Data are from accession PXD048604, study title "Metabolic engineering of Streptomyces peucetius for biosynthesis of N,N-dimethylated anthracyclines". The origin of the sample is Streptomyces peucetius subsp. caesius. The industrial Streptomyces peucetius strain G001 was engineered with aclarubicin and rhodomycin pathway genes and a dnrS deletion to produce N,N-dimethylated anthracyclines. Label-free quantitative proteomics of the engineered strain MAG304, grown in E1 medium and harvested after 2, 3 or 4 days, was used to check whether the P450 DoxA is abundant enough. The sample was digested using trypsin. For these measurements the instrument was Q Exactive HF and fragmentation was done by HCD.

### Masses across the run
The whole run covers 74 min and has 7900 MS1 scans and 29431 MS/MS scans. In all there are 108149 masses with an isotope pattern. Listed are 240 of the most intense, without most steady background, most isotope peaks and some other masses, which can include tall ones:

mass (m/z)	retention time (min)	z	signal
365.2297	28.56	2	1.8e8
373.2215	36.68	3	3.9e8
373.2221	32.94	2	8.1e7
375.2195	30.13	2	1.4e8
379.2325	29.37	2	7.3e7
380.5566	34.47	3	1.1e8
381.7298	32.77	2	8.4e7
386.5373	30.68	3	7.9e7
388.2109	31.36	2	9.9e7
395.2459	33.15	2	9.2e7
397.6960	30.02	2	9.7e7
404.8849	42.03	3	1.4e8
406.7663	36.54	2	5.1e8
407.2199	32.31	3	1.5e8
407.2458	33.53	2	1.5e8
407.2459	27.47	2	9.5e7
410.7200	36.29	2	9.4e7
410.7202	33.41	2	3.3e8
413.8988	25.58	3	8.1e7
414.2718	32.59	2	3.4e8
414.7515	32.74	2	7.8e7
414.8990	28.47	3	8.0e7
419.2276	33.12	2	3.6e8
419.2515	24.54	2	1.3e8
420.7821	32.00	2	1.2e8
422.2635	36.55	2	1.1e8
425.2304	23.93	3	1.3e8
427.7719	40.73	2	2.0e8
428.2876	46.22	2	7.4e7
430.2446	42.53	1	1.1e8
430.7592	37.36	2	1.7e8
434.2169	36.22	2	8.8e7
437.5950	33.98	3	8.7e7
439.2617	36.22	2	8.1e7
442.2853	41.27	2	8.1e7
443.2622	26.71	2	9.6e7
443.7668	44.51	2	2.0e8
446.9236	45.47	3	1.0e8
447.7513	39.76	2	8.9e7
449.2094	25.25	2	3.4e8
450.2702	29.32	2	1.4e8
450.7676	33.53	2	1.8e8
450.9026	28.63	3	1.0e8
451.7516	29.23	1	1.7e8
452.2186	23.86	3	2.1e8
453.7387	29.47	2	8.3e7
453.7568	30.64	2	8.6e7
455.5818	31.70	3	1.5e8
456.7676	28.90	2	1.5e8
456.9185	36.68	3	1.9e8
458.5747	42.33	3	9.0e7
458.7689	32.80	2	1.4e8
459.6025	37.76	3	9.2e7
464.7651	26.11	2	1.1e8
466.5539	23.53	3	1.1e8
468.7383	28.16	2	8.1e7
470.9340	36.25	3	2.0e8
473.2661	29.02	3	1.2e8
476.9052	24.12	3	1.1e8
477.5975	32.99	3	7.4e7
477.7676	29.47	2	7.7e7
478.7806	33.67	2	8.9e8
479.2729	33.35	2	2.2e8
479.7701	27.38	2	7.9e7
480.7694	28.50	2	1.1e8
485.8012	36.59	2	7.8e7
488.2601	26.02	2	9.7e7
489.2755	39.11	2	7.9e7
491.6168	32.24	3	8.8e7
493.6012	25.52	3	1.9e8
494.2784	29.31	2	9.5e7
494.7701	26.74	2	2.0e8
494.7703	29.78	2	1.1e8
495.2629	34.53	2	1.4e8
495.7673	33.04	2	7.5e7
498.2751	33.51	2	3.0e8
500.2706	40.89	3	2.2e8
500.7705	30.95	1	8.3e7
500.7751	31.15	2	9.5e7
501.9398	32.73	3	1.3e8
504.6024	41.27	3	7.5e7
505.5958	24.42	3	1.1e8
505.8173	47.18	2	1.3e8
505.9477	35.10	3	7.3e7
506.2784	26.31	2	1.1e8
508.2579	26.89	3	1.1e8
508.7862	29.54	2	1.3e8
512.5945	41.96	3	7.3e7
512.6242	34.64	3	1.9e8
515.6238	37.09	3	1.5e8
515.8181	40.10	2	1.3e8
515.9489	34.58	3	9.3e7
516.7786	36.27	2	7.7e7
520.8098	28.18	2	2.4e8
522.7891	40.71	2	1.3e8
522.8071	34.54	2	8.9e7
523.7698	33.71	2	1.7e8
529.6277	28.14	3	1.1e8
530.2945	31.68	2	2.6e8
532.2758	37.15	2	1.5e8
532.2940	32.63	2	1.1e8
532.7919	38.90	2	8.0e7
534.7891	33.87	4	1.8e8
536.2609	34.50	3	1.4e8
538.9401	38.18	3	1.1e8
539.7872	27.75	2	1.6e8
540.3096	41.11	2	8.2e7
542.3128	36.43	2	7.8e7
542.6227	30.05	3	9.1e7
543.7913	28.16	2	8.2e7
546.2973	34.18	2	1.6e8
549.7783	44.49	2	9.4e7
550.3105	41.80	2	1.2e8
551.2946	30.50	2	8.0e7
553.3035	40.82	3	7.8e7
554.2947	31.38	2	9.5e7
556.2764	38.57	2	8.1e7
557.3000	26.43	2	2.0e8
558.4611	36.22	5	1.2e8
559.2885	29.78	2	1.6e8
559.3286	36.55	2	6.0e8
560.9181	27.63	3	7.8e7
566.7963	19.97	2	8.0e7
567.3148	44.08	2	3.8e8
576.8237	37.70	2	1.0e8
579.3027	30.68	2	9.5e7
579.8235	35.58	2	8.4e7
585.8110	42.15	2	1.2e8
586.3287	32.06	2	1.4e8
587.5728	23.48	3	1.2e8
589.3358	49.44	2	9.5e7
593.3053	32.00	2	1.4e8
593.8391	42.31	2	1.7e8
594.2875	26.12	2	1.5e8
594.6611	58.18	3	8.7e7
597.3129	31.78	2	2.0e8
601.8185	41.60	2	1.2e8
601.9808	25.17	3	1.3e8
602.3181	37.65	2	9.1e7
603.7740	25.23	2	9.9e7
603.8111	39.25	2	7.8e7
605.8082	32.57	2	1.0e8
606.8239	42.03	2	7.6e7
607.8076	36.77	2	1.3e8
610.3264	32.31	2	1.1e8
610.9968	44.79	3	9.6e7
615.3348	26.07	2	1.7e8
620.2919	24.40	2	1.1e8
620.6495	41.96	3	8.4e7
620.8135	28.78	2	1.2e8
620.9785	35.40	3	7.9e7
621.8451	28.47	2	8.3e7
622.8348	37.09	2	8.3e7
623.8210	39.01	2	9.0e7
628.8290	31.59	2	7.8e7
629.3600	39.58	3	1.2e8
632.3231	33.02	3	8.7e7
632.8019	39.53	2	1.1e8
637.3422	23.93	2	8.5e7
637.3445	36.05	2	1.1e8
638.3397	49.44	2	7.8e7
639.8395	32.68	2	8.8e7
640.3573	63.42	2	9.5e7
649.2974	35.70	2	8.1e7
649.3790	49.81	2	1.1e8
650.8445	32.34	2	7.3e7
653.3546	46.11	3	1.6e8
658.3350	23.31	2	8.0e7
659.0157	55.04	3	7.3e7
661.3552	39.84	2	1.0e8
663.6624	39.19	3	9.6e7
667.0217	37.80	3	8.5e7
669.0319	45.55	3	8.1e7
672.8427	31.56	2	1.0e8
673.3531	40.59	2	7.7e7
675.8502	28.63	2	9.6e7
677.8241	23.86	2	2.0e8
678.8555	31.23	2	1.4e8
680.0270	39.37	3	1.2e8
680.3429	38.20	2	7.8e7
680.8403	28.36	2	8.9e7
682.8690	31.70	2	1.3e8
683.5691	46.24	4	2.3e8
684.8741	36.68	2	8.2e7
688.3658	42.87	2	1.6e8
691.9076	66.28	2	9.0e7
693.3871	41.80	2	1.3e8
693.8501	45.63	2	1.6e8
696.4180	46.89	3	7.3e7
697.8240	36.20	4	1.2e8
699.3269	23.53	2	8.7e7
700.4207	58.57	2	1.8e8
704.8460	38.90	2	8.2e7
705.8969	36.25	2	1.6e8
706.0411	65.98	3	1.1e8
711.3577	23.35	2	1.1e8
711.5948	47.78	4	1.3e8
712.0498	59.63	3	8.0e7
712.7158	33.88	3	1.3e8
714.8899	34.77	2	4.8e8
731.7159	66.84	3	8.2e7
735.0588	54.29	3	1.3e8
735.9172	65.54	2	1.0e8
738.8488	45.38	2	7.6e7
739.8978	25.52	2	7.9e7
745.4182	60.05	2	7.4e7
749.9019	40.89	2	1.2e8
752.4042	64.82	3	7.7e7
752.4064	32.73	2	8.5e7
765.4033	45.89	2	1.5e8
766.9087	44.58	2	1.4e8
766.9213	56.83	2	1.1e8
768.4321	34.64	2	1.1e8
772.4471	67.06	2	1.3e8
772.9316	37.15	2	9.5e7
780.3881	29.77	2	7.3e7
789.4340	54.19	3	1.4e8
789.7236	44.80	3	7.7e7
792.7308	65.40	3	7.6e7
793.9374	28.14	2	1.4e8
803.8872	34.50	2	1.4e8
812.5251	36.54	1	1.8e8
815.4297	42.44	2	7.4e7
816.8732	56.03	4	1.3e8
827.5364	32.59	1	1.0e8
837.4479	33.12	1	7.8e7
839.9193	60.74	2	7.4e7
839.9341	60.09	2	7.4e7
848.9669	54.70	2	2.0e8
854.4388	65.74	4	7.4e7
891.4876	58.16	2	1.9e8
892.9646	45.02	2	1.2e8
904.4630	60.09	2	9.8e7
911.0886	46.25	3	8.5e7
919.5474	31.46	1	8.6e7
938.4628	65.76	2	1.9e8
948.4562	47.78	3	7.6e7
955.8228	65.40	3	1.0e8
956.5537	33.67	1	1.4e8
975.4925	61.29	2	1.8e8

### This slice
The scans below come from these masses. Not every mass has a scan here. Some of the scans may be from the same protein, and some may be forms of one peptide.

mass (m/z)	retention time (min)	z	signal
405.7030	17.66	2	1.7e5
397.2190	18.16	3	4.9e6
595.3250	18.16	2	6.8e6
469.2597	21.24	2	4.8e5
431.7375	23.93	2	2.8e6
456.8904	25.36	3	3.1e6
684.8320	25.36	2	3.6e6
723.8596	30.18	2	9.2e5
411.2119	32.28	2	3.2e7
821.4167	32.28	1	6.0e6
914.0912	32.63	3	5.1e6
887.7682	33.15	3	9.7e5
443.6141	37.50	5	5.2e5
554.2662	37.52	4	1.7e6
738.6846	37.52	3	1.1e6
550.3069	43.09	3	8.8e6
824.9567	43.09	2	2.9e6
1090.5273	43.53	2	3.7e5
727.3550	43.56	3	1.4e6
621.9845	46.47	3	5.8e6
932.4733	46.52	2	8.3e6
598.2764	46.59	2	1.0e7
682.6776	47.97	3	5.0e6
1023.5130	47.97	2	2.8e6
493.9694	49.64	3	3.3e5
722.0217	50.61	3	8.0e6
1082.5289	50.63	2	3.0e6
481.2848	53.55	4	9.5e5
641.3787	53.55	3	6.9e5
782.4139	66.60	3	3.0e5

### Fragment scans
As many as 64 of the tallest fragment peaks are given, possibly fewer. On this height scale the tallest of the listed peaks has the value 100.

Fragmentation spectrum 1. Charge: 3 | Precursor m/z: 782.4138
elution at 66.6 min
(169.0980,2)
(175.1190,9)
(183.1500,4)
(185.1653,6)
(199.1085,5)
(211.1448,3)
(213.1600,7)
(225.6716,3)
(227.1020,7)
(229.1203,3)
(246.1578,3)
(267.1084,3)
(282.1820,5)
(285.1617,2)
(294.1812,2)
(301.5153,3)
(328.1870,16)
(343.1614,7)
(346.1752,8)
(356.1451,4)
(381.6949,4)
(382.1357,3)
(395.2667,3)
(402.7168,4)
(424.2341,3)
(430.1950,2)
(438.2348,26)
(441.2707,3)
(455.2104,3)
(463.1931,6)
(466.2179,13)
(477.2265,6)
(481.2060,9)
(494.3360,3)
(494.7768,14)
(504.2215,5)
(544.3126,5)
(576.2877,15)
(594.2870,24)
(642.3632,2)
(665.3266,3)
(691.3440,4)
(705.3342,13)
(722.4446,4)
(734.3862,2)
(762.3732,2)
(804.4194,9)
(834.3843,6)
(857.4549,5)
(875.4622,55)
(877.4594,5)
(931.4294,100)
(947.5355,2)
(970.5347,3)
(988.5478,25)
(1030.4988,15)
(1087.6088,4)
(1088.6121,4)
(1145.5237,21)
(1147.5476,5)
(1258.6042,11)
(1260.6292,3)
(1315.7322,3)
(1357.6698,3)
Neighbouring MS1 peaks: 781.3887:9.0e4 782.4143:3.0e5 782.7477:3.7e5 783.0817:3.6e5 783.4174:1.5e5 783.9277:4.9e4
Candidate: EHDVLPIAIVLDVPEEVC[+57.0215]AAR (98%)
What each peak is: 175.12 y1; 246.16 y2; 477.23 y4; 576.29 y5; 705.33 y6; 834.38 y7; 931.43 y8; 466.22 y8++; 1030.50 y9; 1145.52 y10; 1258.60 y11; 1357.67 y12; 267.11 b2; 382.14 b3; 481.21 b4; 594.29 b5; 691.34 b6; 346.18 b6++; 804.42 b7; 402.72 b7++; 875.46 b8; 438.23 b8++; 988.55 b9; 494.78 b9++; 1087.61 b10; 544.31 b10++; 1315.73 b12; 463.19 b4-H2O; 857.45 b8-H2O; 970.53 b9-H2O; 183.15 internal LP-CO; 185.17 internal VL-CO; 199.11 internal PE-CO; 211.14 internal LP; 213.16 internal VL; 227.10 internal PE; 229.12 internal LD; 282.18 internal PIA; 328.19 internal DVL; 356.15 internal PEE; 395.27 internal LPIA; 441.27 internal IVLD; 455.21 internal VPEE; 494.34 internal PIAIV; 1088.61 b10 M+1

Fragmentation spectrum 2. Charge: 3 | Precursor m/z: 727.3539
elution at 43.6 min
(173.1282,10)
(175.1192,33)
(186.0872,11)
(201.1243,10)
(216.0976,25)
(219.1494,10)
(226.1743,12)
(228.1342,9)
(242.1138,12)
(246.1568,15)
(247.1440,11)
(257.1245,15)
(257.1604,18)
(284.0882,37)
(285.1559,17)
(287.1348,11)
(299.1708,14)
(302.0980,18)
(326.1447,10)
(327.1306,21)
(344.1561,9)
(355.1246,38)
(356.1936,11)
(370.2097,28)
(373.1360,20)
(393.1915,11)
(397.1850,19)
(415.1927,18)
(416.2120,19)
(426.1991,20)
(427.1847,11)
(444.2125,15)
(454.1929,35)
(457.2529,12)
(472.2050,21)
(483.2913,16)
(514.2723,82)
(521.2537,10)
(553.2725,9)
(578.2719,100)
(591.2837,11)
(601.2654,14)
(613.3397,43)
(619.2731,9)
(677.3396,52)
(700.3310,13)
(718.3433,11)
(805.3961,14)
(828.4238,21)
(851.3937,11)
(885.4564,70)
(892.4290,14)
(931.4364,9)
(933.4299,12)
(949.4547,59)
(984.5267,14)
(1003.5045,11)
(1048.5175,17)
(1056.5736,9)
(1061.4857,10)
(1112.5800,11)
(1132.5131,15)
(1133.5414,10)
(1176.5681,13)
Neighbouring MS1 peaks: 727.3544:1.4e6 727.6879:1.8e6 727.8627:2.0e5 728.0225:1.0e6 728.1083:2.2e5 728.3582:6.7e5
Candidate: EGDAVFVSGAAGAVGSQVGQM[+15.9949]AR (99%)
Source protein: NADP-dependent oxidoreductase (OGH68_10940, A0ABY6I5E0)
What each peak is: 175.12 y1; 246.16 y2; 393.19 y3; 521.25 y4; 578.27 y5; 677.34 y6; 805.40 y7; 892.43 y8; 949.45 y9; 1048.52 y10; 1176.57 y12; 302.10 b3; 373.14 b4; 472.21 b5; 619.27 b6; 718.34 b7; 933.43 b10; 1061.49 b12; 1132.51 b13; 457.25 y4-CH4SO; 514.27 y5-CH4SO; 613.34 y6-CH4SO; 885.46 y9-CH4SO; 931.44 y9-H2O; 984.53 y10-CH4SO; 1112.58 y12-CH4SO; 284.09 b3-H2O; 355.12 b4-H2O; 454.19 b5-H2O; 601.27 b6-H2O; 700.33 b7-H2O; 444.21 a5; 186.09 internal GQ; 216.10 internal SQ; 219.15 internal VF-CO; 228.13 internal QV; 247.14 internal VF; 257.12 internal GAAG; 285.16 internal QVG; 287.13 internal SGAA; 299.17 internal AGAV

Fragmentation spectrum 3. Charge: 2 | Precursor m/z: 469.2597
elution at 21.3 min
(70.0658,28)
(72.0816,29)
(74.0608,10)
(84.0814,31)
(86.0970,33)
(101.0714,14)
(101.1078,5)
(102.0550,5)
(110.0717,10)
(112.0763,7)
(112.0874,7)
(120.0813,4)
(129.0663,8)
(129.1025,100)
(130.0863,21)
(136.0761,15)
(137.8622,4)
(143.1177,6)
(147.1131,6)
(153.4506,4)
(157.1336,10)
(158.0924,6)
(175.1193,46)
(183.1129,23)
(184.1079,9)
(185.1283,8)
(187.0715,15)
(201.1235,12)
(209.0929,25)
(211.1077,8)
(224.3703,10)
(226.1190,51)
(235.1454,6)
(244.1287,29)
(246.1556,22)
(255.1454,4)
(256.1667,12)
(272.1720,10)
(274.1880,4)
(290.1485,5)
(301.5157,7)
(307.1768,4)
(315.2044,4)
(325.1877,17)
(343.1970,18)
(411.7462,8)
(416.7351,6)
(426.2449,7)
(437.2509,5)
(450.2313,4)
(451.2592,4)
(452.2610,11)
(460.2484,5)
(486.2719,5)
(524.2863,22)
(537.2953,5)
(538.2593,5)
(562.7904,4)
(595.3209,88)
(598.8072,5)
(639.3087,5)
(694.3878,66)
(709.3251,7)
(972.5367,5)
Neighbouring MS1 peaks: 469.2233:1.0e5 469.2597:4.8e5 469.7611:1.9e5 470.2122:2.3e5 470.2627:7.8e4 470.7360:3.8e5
Candidate: DKVASYVR (99%)
What each peak is: 175.12 y1; 274.19 y2; 437.25 y3; 524.29 y4; 595.32 y5; 694.39 y6; 411.75 y7++; 244.13 b2; 343.20 b3; 158.09 y1-NH3; 226.12 b2-H2O; 325.19 b3-H2O; 315.20 a3; 72.08 imm. V; 84.08 imm. K-NH3; 101.11 imm. K; 112.09 imm. R-NH3; 136.08 imm. Y

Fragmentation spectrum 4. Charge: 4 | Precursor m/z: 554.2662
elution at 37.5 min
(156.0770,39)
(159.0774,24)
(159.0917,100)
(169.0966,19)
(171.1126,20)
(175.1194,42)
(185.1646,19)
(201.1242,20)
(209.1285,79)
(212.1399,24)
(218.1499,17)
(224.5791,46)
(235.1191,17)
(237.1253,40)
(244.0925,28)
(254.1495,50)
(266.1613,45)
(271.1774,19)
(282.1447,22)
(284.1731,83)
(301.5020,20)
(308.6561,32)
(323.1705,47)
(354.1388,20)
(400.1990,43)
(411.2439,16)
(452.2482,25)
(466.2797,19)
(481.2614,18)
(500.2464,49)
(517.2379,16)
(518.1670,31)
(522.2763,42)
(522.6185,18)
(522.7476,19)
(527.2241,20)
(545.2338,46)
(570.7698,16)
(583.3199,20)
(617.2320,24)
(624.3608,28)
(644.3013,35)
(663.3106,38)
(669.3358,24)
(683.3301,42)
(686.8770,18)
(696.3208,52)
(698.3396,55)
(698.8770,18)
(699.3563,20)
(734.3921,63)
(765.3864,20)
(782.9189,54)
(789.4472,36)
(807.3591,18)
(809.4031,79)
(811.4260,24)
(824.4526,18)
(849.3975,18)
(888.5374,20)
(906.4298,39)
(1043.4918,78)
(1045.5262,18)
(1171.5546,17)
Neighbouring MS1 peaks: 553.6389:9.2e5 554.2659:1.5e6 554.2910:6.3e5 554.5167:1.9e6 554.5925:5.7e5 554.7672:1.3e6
Candidate: DGRDTVYVHPPQWYTDHK (99%)
What each peak is: 284.17 y2; 500.25 y4; 663.31 y5; 849.40 y6; 1171.55 y9; 545.23 b5; 644.30 b6; 807.36 b7; 906.43 b8; 1043.49 b9; 570.77 b10++; 683.33 b12++; 266.16 y2-H2O; 156.08 b3-H2O++; 527.22 b5-H2O; 517.24 a5; 323.17 internal PPQ; 354.14 internal TDH; 400.20 internal YVH; 159.09 imm. W

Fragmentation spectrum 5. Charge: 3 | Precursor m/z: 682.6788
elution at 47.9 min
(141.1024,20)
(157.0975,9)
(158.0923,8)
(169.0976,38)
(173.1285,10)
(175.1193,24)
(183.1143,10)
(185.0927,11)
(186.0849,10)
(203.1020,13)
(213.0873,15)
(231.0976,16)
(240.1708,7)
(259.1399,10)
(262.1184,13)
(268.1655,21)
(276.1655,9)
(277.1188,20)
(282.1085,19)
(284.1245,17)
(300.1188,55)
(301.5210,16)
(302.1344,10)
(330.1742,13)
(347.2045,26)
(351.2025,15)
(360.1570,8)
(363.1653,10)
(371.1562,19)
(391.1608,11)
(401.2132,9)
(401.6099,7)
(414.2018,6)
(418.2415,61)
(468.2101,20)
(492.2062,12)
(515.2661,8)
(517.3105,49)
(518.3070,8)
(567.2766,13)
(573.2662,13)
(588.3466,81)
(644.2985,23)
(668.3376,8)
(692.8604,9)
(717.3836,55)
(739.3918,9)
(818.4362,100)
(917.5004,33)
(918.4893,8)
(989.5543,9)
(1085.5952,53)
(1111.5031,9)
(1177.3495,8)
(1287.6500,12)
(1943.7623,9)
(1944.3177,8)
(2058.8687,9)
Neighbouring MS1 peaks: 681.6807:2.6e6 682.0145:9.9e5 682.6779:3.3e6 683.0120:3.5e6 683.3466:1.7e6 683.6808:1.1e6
Candidate: GGFETVAPSDPAVTEAVAATR (99%)
What each peak is: 175.12 y1; 276.17 y2; 347.20 y3; 418.24 y4; 517.31 y5; 588.35 y6; 717.38 y7; 818.44 y8; 917.50 y9; 1085.60 y11; 1287.65 y13; 692.86 y14++; 262.12 b3; 391.16 b4; 492.21 b5; 158.09 y1-NH3; 259.14 y2-NH3; 330.17 y3-NH3; 401.21 y4-NH3; 573.27 b6-H2O; 644.30 b7-H2O; 1111.50 b12-H2O; 363.17 a4; 141.10 internal AP-CO; 157.10 internal PS-CO; 169.10 internal AP; 185.09 internal PS; 203.10 internal ET-CO; 213.09 internal DP; 231.10 internal ET; 268.17 internal VAP; 277.12 internal FE; 282.11 internal PSD-H2O; 284.12 internal DPA; 300.12 internal PSD; 302.13 internal TEA; 371.16 internal APSD; 468.21 internal PSDPA; 567.28 internal PSDPAV

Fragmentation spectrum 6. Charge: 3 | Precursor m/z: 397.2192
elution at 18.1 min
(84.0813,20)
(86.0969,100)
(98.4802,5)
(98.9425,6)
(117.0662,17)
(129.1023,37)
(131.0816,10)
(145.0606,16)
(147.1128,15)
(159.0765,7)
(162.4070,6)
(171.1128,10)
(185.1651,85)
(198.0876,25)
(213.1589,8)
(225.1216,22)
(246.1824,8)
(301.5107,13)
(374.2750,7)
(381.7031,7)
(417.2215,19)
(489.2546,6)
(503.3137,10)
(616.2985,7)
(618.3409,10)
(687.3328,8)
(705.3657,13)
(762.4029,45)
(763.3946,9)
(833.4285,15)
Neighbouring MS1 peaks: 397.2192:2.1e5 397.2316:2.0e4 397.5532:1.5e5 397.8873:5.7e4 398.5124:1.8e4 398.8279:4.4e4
Candidate: VIGSAGSDEKVK (99%)
Source protein: NADP-dependent oxidoreductase (OGH68_10940, A0ABY6I5E0)
What each peak is: 147.11 y1; 246.18 y2; 374.28 y3; 503.31 y4; 618.34 y5; 705.37 y6; 762.40 y7; 381.70 y7++; 833.43 y8; 417.22 y8++; 489.25 y10++; 213.16 b2; 687.33 b8; 129.10 y1-H2O; 185.17 a2; 117.07 internal GS-CO; 131.08 internal SA-CO; 145.06 internal GS; 159.08 internal SA; 171.11 internal IG; 84.08 imm. K-NH3; 86.10 imm. L/I

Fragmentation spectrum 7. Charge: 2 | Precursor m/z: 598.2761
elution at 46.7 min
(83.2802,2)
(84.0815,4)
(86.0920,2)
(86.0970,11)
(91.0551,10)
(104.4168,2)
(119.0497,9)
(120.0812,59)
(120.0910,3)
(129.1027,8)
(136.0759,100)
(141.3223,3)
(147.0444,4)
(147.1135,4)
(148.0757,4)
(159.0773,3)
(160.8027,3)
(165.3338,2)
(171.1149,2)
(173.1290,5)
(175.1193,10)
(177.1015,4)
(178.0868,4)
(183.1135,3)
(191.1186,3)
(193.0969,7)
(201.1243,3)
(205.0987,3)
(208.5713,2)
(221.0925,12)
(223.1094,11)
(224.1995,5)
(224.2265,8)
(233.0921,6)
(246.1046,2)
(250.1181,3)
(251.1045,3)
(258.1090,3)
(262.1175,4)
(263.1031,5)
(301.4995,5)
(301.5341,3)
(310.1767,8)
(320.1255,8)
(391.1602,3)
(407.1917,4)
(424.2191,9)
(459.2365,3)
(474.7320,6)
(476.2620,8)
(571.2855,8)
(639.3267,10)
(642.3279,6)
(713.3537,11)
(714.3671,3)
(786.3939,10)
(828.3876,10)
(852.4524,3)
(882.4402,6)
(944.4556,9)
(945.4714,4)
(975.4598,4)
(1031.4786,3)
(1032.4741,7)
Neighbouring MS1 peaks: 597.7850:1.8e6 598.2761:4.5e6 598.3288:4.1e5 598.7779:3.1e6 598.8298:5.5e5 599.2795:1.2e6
Candidate: YGFDAAFNYK (99%)
Source protein: NADP-dependent oxidoreductase (OGH68_10940, A0ABY6I5E0)
What each peak is: 147.11 y1; 310.18 y2; 424.22 y3; 571.29 y4; 642.33 y5; 713.35 y6; 828.39 y7; 975.46 y8; 1032.47 y9; 221.09 b2; 129.10 y1-H2O; 407.19 y3-NH3; 193.10 a2; 177.10 internal GF-CO; 205.10 internal GF; 258.11 internal DAA; 262.12 internal FN; 263.10 internal FD; 320.13 internal GFD; 391.16 internal GFDA; 84.08 imm. K-NH3; 120.08 imm. F; 136.08 imm. Y

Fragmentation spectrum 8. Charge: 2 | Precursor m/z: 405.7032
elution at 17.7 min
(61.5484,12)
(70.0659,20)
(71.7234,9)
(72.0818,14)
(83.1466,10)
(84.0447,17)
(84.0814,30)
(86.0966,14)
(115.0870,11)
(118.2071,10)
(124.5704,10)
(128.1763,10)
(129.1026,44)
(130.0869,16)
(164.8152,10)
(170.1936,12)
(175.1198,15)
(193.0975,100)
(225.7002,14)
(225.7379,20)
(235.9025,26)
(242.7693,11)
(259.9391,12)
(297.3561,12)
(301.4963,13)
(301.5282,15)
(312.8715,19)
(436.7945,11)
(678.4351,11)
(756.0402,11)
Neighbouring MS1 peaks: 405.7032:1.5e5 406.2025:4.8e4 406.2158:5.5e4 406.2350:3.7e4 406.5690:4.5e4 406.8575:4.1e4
Candidate: not identified

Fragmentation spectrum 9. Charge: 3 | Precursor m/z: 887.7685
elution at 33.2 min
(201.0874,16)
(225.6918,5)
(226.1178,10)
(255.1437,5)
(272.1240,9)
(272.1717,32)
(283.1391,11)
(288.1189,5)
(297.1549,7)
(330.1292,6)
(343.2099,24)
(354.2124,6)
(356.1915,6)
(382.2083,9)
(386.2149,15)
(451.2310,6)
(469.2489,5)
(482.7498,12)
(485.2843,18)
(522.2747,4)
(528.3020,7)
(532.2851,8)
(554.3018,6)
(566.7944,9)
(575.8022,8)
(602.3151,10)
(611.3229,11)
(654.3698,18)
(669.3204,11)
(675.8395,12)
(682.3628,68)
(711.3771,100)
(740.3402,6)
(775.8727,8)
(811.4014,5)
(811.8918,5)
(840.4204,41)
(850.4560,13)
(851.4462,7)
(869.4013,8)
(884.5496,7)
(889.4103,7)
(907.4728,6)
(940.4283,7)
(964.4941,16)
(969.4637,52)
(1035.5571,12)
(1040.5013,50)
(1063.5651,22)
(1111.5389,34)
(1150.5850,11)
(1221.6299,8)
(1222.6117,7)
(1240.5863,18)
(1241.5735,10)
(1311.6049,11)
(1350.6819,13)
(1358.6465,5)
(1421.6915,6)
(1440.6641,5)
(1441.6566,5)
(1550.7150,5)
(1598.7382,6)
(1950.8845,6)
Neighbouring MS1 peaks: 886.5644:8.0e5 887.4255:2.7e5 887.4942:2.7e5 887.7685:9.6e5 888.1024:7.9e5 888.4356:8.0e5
Candidate: RASAPAGAPAGGVSAEAEAAEEPEAAAPR (99%)
What each peak is: 272.17 y2; 343.21 y3; 485.28 y5; 711.38 y7; 356.19 y7++; 840.42 y8; 969.46 y9; 1040.50 y10; 1111.54 y11; 1240.59 y12; 1311.60 y13; 1440.66 y14; 1598.74 y16; 386.21 b4; 554.30 b6; 611.32 b7; 682.36 b8; 850.46 b10; 907.47 b11; 964.49 b12; 482.75 b12++; 1063.57 b13; 532.29 b13++; 1150.59 b14; 575.80 b14++; 1221.63 b15; 1350.68 b16; 675.84 b16++; 1421.69 b17; 775.87 b18++; 811.40 b19++; 1950.88 b22; 255.14 y2-NH3; 869.40 y18-NH3++; 566.79 b14-H2O++; 602.32 b15-H2O++; 654.37 a8; 201.09 internal AE; 226.12 internal PAG; 272.12 internal AEA; 283.14 internal PAGG; 288.12 internal SAE; 297.15 internal APAG; 330.13 internal EAE; 382.21 internal PAGGV; 1441.66 y14 M+1

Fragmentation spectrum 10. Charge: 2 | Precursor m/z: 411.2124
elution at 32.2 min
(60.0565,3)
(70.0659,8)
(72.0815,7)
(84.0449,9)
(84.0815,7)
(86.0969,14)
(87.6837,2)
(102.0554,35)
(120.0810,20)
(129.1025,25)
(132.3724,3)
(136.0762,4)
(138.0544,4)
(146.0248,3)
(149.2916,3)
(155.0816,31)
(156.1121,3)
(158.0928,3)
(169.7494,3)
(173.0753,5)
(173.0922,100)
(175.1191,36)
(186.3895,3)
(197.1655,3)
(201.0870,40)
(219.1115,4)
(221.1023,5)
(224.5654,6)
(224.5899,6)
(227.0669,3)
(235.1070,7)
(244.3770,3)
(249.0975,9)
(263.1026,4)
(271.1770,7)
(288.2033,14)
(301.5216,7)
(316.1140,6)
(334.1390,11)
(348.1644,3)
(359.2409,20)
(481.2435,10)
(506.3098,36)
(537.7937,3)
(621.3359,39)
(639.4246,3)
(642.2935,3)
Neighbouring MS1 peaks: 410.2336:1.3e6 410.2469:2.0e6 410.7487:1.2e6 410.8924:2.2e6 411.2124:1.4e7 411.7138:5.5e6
Candidate: AEDFALR (99%)
Source protein: NADP-dependent oxidoreductase (OGH68_10940, A0ABY6I5E0)
What each peak is: 175.12 y1; 288.20 y2; 359.24 y3; 506.31 y4; 621.34 y5; 201.09 b2; 316.11 b3; 158.09 y1-NH3; 271.18 y2-NH3; 173.09 a2; 219.11 internal FA; 235.11 internal DF-CO; 263.10 internal DF; 334.14 internal DFA; 84.04 imm. E-H2O; 86.10 imm. L/I; 102.06 imm. E; 120.08 imm. F

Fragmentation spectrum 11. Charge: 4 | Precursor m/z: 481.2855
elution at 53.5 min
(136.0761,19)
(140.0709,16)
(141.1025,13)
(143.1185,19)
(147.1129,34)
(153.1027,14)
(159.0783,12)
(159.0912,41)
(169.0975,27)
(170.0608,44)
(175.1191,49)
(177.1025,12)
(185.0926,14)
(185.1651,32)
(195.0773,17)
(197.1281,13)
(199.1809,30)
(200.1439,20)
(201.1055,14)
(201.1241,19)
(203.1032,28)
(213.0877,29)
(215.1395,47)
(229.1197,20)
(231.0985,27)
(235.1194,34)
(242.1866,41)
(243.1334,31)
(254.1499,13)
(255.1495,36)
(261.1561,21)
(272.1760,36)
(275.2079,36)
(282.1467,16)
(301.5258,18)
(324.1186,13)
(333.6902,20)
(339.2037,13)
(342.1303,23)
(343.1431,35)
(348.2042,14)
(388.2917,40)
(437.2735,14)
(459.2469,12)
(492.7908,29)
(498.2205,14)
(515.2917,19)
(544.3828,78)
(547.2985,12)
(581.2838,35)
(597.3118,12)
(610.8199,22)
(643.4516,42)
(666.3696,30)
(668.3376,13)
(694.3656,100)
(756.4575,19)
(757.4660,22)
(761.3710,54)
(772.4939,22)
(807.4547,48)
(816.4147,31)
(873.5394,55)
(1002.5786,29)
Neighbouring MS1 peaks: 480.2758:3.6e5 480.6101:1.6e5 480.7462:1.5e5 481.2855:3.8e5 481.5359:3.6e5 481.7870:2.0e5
Candidate: LPHAAGFLIETEVGVLKK (99%)
What each peak is: 147.11 y1; 275.21 y2; 388.29 y3; 544.38 y5; 643.45 y6; 772.49 y7; 873.54 y8; 437.27 y8++; 1002.58 y9; 348.20 b3; 547.30 b6; 694.37 b7; 807.45 b8; 492.79 y9-H2O++; 666.37 a7; 581.28 internal PHAAGF

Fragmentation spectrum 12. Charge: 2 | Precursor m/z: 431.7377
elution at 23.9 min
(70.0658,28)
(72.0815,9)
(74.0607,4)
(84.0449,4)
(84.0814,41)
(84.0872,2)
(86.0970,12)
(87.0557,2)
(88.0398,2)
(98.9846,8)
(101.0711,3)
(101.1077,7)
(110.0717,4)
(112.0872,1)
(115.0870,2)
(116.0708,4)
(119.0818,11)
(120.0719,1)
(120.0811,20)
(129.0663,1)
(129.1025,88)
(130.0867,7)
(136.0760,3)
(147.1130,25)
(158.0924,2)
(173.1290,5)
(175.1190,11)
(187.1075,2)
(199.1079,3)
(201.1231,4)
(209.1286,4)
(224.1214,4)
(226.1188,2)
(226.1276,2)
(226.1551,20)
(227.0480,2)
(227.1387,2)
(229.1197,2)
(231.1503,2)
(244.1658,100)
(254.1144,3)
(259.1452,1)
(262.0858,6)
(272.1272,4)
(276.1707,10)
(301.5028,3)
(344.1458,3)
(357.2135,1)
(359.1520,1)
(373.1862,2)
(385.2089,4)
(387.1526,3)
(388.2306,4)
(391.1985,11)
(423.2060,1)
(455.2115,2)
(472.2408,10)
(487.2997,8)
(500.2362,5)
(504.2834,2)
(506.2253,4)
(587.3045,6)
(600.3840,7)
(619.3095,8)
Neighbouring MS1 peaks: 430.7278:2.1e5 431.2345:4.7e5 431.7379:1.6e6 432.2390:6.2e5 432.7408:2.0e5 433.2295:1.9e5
Candidate: KTELDTR (65%)
Source protein: site-specific DNA-methyltransferase (adenine-specific) (OGH68_12580, A0ABY6I5G2), if the peptide is right
What each peak is: 175.12 y1; 276.17 y2; 391.20 y3; 504.28 y4; 587.30 b5; 158.09 y1-NH3; 259.15 y2-NH3; 373.19 y3-H2O; 101.11 a1; 74.06 imm. T; 84.04 imm. E-H2O; 84.08 imm. K-NH3; 86.10 imm. L/I; 88.04 imm. D; 112.09 imm. R-NH3

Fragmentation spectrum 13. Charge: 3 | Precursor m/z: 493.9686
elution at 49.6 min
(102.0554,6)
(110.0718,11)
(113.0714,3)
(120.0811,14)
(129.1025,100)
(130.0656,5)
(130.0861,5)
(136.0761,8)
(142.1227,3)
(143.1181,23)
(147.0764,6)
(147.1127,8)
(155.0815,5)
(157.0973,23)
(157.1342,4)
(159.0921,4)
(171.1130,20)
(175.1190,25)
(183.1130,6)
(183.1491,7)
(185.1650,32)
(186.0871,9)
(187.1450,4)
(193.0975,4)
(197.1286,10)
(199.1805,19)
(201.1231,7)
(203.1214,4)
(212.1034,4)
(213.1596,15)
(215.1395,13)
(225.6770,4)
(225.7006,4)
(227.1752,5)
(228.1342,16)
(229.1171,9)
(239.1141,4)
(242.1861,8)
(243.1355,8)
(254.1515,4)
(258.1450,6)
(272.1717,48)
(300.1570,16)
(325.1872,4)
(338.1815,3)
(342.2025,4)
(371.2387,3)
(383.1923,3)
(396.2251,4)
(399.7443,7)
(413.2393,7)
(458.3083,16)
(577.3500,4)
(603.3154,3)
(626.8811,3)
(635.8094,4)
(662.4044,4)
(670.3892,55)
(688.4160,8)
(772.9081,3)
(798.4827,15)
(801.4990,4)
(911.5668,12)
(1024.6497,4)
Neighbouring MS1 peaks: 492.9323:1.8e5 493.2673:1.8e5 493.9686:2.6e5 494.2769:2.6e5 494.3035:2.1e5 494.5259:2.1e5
Candidate: GVAVEILKPDAVLR (99%)
Source protein: Chromosome segregation ATPase (OGH68_05710, A0ABY6I4S7)
What each peak is: 175.12 y1; 458.31 y4; 670.39 y6; 798.48 y7; 399.74 y7++; 911.57 y8; 1024.65 y9; 577.35 y10++; 626.88 y11++; 662.40 y12++; 157.10 b2; 228.13 b3; 129.10 a2; 143.12 internal VA-CO; 171.11 internal VA; 185.17 internal VL-CO; 199.18 internal IL-CO; 201.12 internal VE-CO; 213.16 internal VL; 215.14 internal EI-CO; 227.18 internal IL; 229.12 internal VE; 242.19 internal LK; 243.14 internal EI; 300.16 internal AVE; 342.20 internal VEI; 383.19 internal PDAV; 413.24 internal AVEI; 102.06 imm. E

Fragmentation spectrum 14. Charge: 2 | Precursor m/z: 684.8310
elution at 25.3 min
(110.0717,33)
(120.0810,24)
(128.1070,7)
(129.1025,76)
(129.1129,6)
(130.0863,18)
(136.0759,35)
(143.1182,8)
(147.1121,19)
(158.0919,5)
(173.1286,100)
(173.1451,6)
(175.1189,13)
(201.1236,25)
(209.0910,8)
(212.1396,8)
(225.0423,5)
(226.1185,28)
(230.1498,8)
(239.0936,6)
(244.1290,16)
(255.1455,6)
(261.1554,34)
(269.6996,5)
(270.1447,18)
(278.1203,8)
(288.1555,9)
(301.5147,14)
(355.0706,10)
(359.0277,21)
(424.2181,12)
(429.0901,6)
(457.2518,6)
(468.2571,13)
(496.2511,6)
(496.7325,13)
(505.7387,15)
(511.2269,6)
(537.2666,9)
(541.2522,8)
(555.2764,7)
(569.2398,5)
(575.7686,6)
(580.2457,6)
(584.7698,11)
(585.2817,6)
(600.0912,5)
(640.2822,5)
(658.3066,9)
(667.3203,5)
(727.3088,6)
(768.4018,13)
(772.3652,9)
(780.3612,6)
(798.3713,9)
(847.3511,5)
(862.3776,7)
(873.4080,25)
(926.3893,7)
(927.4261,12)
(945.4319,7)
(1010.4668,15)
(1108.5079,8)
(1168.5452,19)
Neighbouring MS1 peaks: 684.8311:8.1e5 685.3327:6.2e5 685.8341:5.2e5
Candidate: SISAHTNSFYNK (99%)
What each peak is: 147.11 y1; 261.16 y2; 424.22 y3; 658.31 y5; 772.37 y6; 873.41 y7; 1010.47 y8; 505.74 y8++; 541.25 y9++; 1168.55 y10; 584.77 y10++; 201.12 b2; 288.16 b3; 496.25 b5; 798.37 b8; 945.43 b9; 1108.51 b10; 129.10 y1-H2O; 130.09 y1-NH3; 244.13 y2-NH3; 496.73 y8-H2O++; 575.77 y10-H2O++; 270.14 b3-H2O; 780.36 b8-H2O; 927.43 b9-H2O; 173.13 a2; 468.26 a5; 110.07 imm. H; 120.08 imm. F; 136.08 imm. Y

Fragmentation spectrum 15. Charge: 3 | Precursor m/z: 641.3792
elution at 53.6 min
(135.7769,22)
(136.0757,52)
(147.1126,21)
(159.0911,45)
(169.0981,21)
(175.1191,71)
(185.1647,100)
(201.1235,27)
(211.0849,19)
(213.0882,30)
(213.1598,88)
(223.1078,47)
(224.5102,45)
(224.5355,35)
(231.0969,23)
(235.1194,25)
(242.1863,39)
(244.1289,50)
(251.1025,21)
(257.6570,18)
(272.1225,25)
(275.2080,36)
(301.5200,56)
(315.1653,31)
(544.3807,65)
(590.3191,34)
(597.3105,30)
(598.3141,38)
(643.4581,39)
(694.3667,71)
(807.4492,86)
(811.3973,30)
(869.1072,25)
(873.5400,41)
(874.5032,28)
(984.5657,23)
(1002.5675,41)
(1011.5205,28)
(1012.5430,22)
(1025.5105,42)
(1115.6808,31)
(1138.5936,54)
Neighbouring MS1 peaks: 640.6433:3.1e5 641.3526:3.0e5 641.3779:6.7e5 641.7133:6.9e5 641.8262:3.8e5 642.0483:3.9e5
The same neutral mass as scan 11, at another charge and at about the same time. Recurring here: that scan's b7, b8, y1, y2, y5 and y8.
Candidate: LPHAAGFLIETEVGVLKK (90%)
What each peak is: 147.11 y1; 275.21 y2; 544.38 y5; 873.54 y8; 694.37 b7; 807.45 b8; 984.57 y9-H2O

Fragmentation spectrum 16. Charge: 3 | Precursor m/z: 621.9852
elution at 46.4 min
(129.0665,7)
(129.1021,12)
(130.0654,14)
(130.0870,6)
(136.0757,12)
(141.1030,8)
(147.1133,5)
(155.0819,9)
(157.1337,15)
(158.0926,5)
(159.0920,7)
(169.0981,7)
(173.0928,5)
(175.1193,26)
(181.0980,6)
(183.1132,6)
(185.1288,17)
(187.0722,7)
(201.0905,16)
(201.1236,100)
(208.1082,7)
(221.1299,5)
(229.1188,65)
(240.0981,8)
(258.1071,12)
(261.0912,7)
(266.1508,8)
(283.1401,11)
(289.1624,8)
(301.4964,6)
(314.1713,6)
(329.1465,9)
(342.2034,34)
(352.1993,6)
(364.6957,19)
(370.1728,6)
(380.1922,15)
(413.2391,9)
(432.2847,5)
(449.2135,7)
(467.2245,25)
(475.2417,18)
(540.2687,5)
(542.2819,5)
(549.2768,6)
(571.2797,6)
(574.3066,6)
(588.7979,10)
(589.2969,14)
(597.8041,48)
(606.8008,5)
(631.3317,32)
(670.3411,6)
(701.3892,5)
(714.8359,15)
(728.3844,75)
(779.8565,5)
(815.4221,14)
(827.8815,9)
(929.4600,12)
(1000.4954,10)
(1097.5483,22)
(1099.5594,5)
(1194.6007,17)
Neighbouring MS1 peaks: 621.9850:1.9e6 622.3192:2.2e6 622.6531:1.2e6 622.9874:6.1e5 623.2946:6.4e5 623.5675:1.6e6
Candidate: DLLAEQPPANSPGVWNR (99%)
What each peak is: 175.12 y1; 289.16 y2; 475.24 y3; 574.31 y4; 631.33 y5; 728.38 y6; 364.70 y6++; 815.42 y7; 929.46 y8; 1000.50 y9; 1097.55 y10; 549.28 y10++; 1194.60 y11; 597.80 y11++; 229.12 b2; 342.20 b3; 413.24 b4; 542.28 b5; 670.34 b6; 158.09 y1-NH3; 540.27 y10-H2O++; 588.80 y11-H2O++; 589.30 y11-NH3++; 201.12 a2; 141.10 internal PA-CO; 155.08 internal PG; 157.13 internal LA-CO; 169.10 internal PA; 185.13 internal LA; 240.10 internal EQ-H2O; 258.11 internal EQ; 266.15 internal PPA; 283.14 internal PAN; 314.17 internal LAE; 329.15 internal AEQ; 370.17 internal PANS; 380.19 internal PPAN; 467.22 internal PPANS; 159.09 imm. W

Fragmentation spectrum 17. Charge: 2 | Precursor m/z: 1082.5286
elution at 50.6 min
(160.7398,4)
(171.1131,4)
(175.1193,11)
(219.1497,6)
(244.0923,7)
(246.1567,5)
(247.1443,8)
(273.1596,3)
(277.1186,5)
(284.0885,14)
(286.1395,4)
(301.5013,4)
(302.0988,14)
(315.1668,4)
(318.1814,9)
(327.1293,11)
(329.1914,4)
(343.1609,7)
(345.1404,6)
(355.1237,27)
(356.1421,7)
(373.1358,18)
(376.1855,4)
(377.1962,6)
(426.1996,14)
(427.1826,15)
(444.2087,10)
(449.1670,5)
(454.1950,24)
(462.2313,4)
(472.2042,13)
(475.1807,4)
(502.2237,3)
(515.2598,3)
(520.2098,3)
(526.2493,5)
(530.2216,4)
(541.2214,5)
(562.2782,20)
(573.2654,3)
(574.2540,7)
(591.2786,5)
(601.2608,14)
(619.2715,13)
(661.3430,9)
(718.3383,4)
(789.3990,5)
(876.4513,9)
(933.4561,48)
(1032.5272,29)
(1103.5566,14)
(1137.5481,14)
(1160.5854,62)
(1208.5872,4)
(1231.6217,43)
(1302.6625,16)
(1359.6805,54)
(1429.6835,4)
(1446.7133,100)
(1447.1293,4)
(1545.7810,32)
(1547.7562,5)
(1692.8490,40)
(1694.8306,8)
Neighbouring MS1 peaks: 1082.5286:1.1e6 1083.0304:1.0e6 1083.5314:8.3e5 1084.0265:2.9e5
Compared with scan 2, this peptide measures about 16.00 Da lighter. The peaks in common include that scan's b3, b4, b5, b6, b7, y1 and y2. Shifted by that mass: scan 2's y3 to 377.20, y5 to 562.28, y6 to 661.34, y7 to 789.40, y9 to 933.46.
Candidate: EGDAVFVSGAAGAVGSQVGQMAR (99%)
Source protein: NADP-dependent oxidoreductase (OGH68_10940, A0ABY6I5E0)
What each peak is: 175.12 y1; 246.16 y2; 377.20 y3; 562.28 y5; 661.34 y6; 789.40 y7; 933.46 y9; 1032.53 y10; 1103.56 y11; 1160.59 y12; 1231.62 y13; 1302.66 y14; 1359.68 y15; 1446.71 y16; 1545.78 y17; 1692.85 y18; 302.10 b3; 373.14 b4; 472.20 b5; 619.27 b6; 718.34 b7; 1429.68 y16-NH3; 284.09 b3-H2O; 355.12 b4-H2O; 454.20 b5-H2O; 601.26 b6-H2O; 345.14 a4; 444.21 a5; 591.28 a6; 171.11 internal AV; 219.15 internal VF-CO; 244.09 internal GDA; 247.14 internal VF; 286.14 internal DAV; 315.17 internal SQV; 318.18 internal AVF; 343.16 internal GDAV

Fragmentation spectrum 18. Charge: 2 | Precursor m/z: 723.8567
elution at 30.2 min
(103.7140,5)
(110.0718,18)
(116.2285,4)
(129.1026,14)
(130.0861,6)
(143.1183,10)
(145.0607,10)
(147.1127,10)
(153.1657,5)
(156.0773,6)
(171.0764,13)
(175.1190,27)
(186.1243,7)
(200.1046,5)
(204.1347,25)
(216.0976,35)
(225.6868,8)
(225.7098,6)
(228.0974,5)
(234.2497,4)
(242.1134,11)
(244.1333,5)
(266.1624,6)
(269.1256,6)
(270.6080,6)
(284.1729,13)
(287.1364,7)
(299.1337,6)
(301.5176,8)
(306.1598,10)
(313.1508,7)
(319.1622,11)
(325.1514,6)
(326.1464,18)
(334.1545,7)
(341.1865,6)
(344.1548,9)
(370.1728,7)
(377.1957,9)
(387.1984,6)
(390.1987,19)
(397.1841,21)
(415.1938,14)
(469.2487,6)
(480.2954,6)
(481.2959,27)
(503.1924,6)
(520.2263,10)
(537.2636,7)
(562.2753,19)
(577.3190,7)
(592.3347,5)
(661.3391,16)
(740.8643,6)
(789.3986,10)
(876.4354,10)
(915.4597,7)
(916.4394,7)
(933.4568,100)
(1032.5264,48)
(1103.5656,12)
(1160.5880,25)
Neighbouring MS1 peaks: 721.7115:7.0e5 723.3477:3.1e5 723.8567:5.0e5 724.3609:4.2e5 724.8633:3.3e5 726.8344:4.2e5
Against scan 17, the neutral mass is about 717.34 Da lighter. The peaks in common include scan 17's y3, y5, y6, y7, y9, y10, y11 and y12.
Candidate: SGAAGAVGSQVGQMAR (90%)
Source protein: NADP-dependent oxidoreductase (OGH68_10940, A0ABY6I5E0)
What each peak is: 175.12 y1; 377.20 y3; 562.28 y5; 661.34 y6; 789.40 y7; 876.44 y8; 933.46 y9; 1032.53 y10; 1103.57 y11; 1160.59 y12; 145.06 b2; 216.10 b3; 287.14 b4; 344.15 b5; 415.19 b6; 916.44 y9-NH3; 269.13 b4-H2O; 326.15 b5-H2O; 397.18 b6-H2O; 387.20 a6; 200.10 internal GAA

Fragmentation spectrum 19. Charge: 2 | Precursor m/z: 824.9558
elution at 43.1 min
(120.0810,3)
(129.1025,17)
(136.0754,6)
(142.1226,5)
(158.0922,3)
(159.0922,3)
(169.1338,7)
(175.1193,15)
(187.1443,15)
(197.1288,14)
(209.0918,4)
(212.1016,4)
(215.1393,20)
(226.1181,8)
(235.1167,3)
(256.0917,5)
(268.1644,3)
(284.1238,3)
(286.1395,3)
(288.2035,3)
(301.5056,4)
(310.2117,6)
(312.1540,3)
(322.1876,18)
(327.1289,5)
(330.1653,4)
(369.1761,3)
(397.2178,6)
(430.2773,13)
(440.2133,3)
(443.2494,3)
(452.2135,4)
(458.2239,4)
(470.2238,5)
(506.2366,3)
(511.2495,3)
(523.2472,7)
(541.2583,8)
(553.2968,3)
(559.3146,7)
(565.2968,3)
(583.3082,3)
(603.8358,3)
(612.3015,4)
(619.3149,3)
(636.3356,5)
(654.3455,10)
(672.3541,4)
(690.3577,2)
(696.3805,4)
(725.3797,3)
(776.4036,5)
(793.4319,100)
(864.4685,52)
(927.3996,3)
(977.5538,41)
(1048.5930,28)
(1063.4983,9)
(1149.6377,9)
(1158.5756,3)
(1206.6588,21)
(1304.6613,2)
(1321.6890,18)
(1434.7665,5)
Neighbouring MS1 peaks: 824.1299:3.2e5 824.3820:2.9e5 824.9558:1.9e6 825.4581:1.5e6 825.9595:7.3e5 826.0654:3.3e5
Candidate: LTLDGTALAPHEAAIR (99%)
What each peak is: 175.12 y1; 288.20 y2; 430.28 y4; 559.31 y5; 696.38 y6; 793.43 y7; 864.47 y8; 977.55 y9; 1048.59 y10; 1149.64 y11; 1206.66 y12; 603.84 y12++; 1321.69 y13; 1434.77 y14; 215.14 b2; 443.25 b4; 672.35 b7; 158.09 y1-NH3; 776.40 y7-NH3; 1304.66 y13-NH3; 197.13 b2-H2O; 310.21 b3-H2O; 583.31 b6-H2O; 654.35 b7-H2O; 187.14 a2; 235.12 internal PH; 286.14 internal LDG; 312.15 internal TLD-H2O; 330.17 internal TLD; 506.24 internal PHEAA

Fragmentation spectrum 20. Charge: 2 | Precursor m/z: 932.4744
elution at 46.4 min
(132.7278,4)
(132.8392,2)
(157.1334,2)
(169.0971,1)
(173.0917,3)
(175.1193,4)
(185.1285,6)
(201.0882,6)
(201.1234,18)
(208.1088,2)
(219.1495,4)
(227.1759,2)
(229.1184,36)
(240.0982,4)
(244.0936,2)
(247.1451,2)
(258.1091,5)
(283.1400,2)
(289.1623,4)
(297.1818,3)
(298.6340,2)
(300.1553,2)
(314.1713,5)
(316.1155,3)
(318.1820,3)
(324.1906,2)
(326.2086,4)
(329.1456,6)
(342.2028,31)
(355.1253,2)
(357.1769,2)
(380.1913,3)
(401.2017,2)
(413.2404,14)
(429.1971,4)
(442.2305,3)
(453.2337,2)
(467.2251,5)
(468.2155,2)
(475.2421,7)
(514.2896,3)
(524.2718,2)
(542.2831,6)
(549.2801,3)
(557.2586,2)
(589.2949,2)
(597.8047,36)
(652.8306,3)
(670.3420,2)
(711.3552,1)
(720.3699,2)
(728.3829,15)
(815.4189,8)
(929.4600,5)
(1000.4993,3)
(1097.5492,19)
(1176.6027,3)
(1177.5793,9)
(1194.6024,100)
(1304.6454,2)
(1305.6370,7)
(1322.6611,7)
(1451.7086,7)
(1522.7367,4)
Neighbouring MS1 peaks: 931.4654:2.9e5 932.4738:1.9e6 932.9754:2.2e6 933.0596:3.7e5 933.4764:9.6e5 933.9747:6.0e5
Same neutral mass as scan 16, at another charge and at about the same time. Recurring here: scan 16's y6, y7, y8, y9, y10, y10++, y11 and y11++.
Candidate: DLLAEQPPANSPGVWNR (99%)
What each peak is: 175.12 y1; 289.16 y2; 475.24 y3; 728.38 y6; 815.42 y7; 929.46 y8; 1000.50 y9; 1097.55 y10; 549.28 y10++; 1194.60 y11; 597.80 y11++; 1322.66 y12; 1451.71 y13; 1522.74 y14; 229.12 b2; 342.20 b3; 413.24 b4; 542.28 b5; 670.34 b6; 711.36 y6-NH3; 1176.60 y11-H2O; 1177.58 y11-NH3; 589.29 y11-NH3++; 1304.65 y12-H2O; 1305.64 y12-NH3; 652.83 y12-H2O++; 324.19 b3-H2O; 524.27 b5-H2O; 201.12 a2; 514.29 a5; 157.13 internal LA-CO; 169.10 internal PA; 173.09 internal AE-CO; 185.13 internal LA; 201.09 internal AE; 227.18 internal LL; 240.10 internal EQ-H2O; 258.11 internal EQ; 283.14 internal PAN; 314.17 internal LAE; 329.15 internal AEQ; 380.19 internal PPAN; 442.23 internal LAEQ; 467.23 internal PPANS

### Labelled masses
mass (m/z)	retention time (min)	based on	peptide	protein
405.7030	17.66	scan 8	unknown	-
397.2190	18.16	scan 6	VIGSAGSDEKVK	NADP-dependent oxidoreductase (A0ABY6I5E0)
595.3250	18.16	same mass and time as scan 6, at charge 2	VIGSAGSDEKVK	NADP-dependent oxidoreductase (A0ABY6I5E0)
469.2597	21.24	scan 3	DKVASYVR	-
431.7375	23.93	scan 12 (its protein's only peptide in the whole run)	KTELDTR (uncertain)	site-specific DNA-methyltransferase (adenine-specific) (A0ABY6I5G2), if the peptide is right (rests on one peptide)
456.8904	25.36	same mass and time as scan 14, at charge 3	SISAHTNSFYNK	-
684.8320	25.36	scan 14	SISAHTNSFYNK	-
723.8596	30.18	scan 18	SGAAGAVGSQVGQMAR	NADP-dependent oxidoreductase (A0ABY6I5E0)
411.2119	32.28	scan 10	AEDFALR	NADP-dependent oxidoreductase (A0ABY6I5E0)
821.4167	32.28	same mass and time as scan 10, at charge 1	AEDFALR	NADP-dependent oxidoreductase (A0ABY6I5E0)
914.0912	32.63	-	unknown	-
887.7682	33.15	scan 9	RASAPAGAPAGGVSAEAEAAEEPEAAAPR	-
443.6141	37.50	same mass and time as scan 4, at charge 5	DGRDTVYVHPPQWYTDHK	-
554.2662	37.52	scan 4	DGRDTVYVHPPQWYTDHK	-
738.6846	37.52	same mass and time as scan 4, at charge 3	DGRDTVYVHPPQWYTDHK	-
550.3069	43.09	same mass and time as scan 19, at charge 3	LTLDGTALAPHEAAIR	-
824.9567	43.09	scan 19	LTLDGTALAPHEAAIR	-
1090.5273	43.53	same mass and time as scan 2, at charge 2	EGDAVFVSGAAGAVGSQVGQM[+15.9949]AR	NADP-dependent oxidoreductase (A0ABY6I5E0)
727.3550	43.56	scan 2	EGDAVFVSGAAGAVGSQVGQM[+15.9949]AR	NADP-dependent oxidoreductase (A0ABY6I5E0)
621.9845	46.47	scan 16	DLLAEQPPANSPGVWNR	-
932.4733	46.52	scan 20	DLLAEQPPANSPGVWNR	-
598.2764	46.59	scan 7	YGFDAAFNYK	NADP-dependent oxidoreductase (A0ABY6I5E0)
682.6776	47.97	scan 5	GGFETVAPSDPAVTEAVAATR	-
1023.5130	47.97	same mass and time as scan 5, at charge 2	GGFETVAPSDPAVTEAVAATR	-
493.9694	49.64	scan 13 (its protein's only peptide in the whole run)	GVAVEILKPDAVLR	Chromosome segregation ATPase (A0ABY6I4S7) (rests on one peptide)
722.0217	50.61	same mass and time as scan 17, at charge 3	EGDAVFVSGAAGAVGSQVGQMAR	NADP-dependent oxidoreductase (A0ABY6I5E0)
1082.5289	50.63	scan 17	EGDAVFVSGAAGAVGSQVGQMAR	NADP-dependent oxidoreductase (A0ABY6I5E0)
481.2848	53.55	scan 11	LPHAAGFLIETEVGVLKK	-
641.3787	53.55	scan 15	LPHAAGFLIETEVGVLKK	-
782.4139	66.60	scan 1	EHDVLPIAIVLDVPEEVC[+57.0215]AAR	-

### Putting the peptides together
- Scans 2, 6, 7, 10, 17 and 18: 5 peptides of NADP-dependent oxidoreductase (OGH68_10940, A0ABY6I5E0). These scans cover residues 23-29, 149-171, 178-189 and 195-204 of its 338 residues.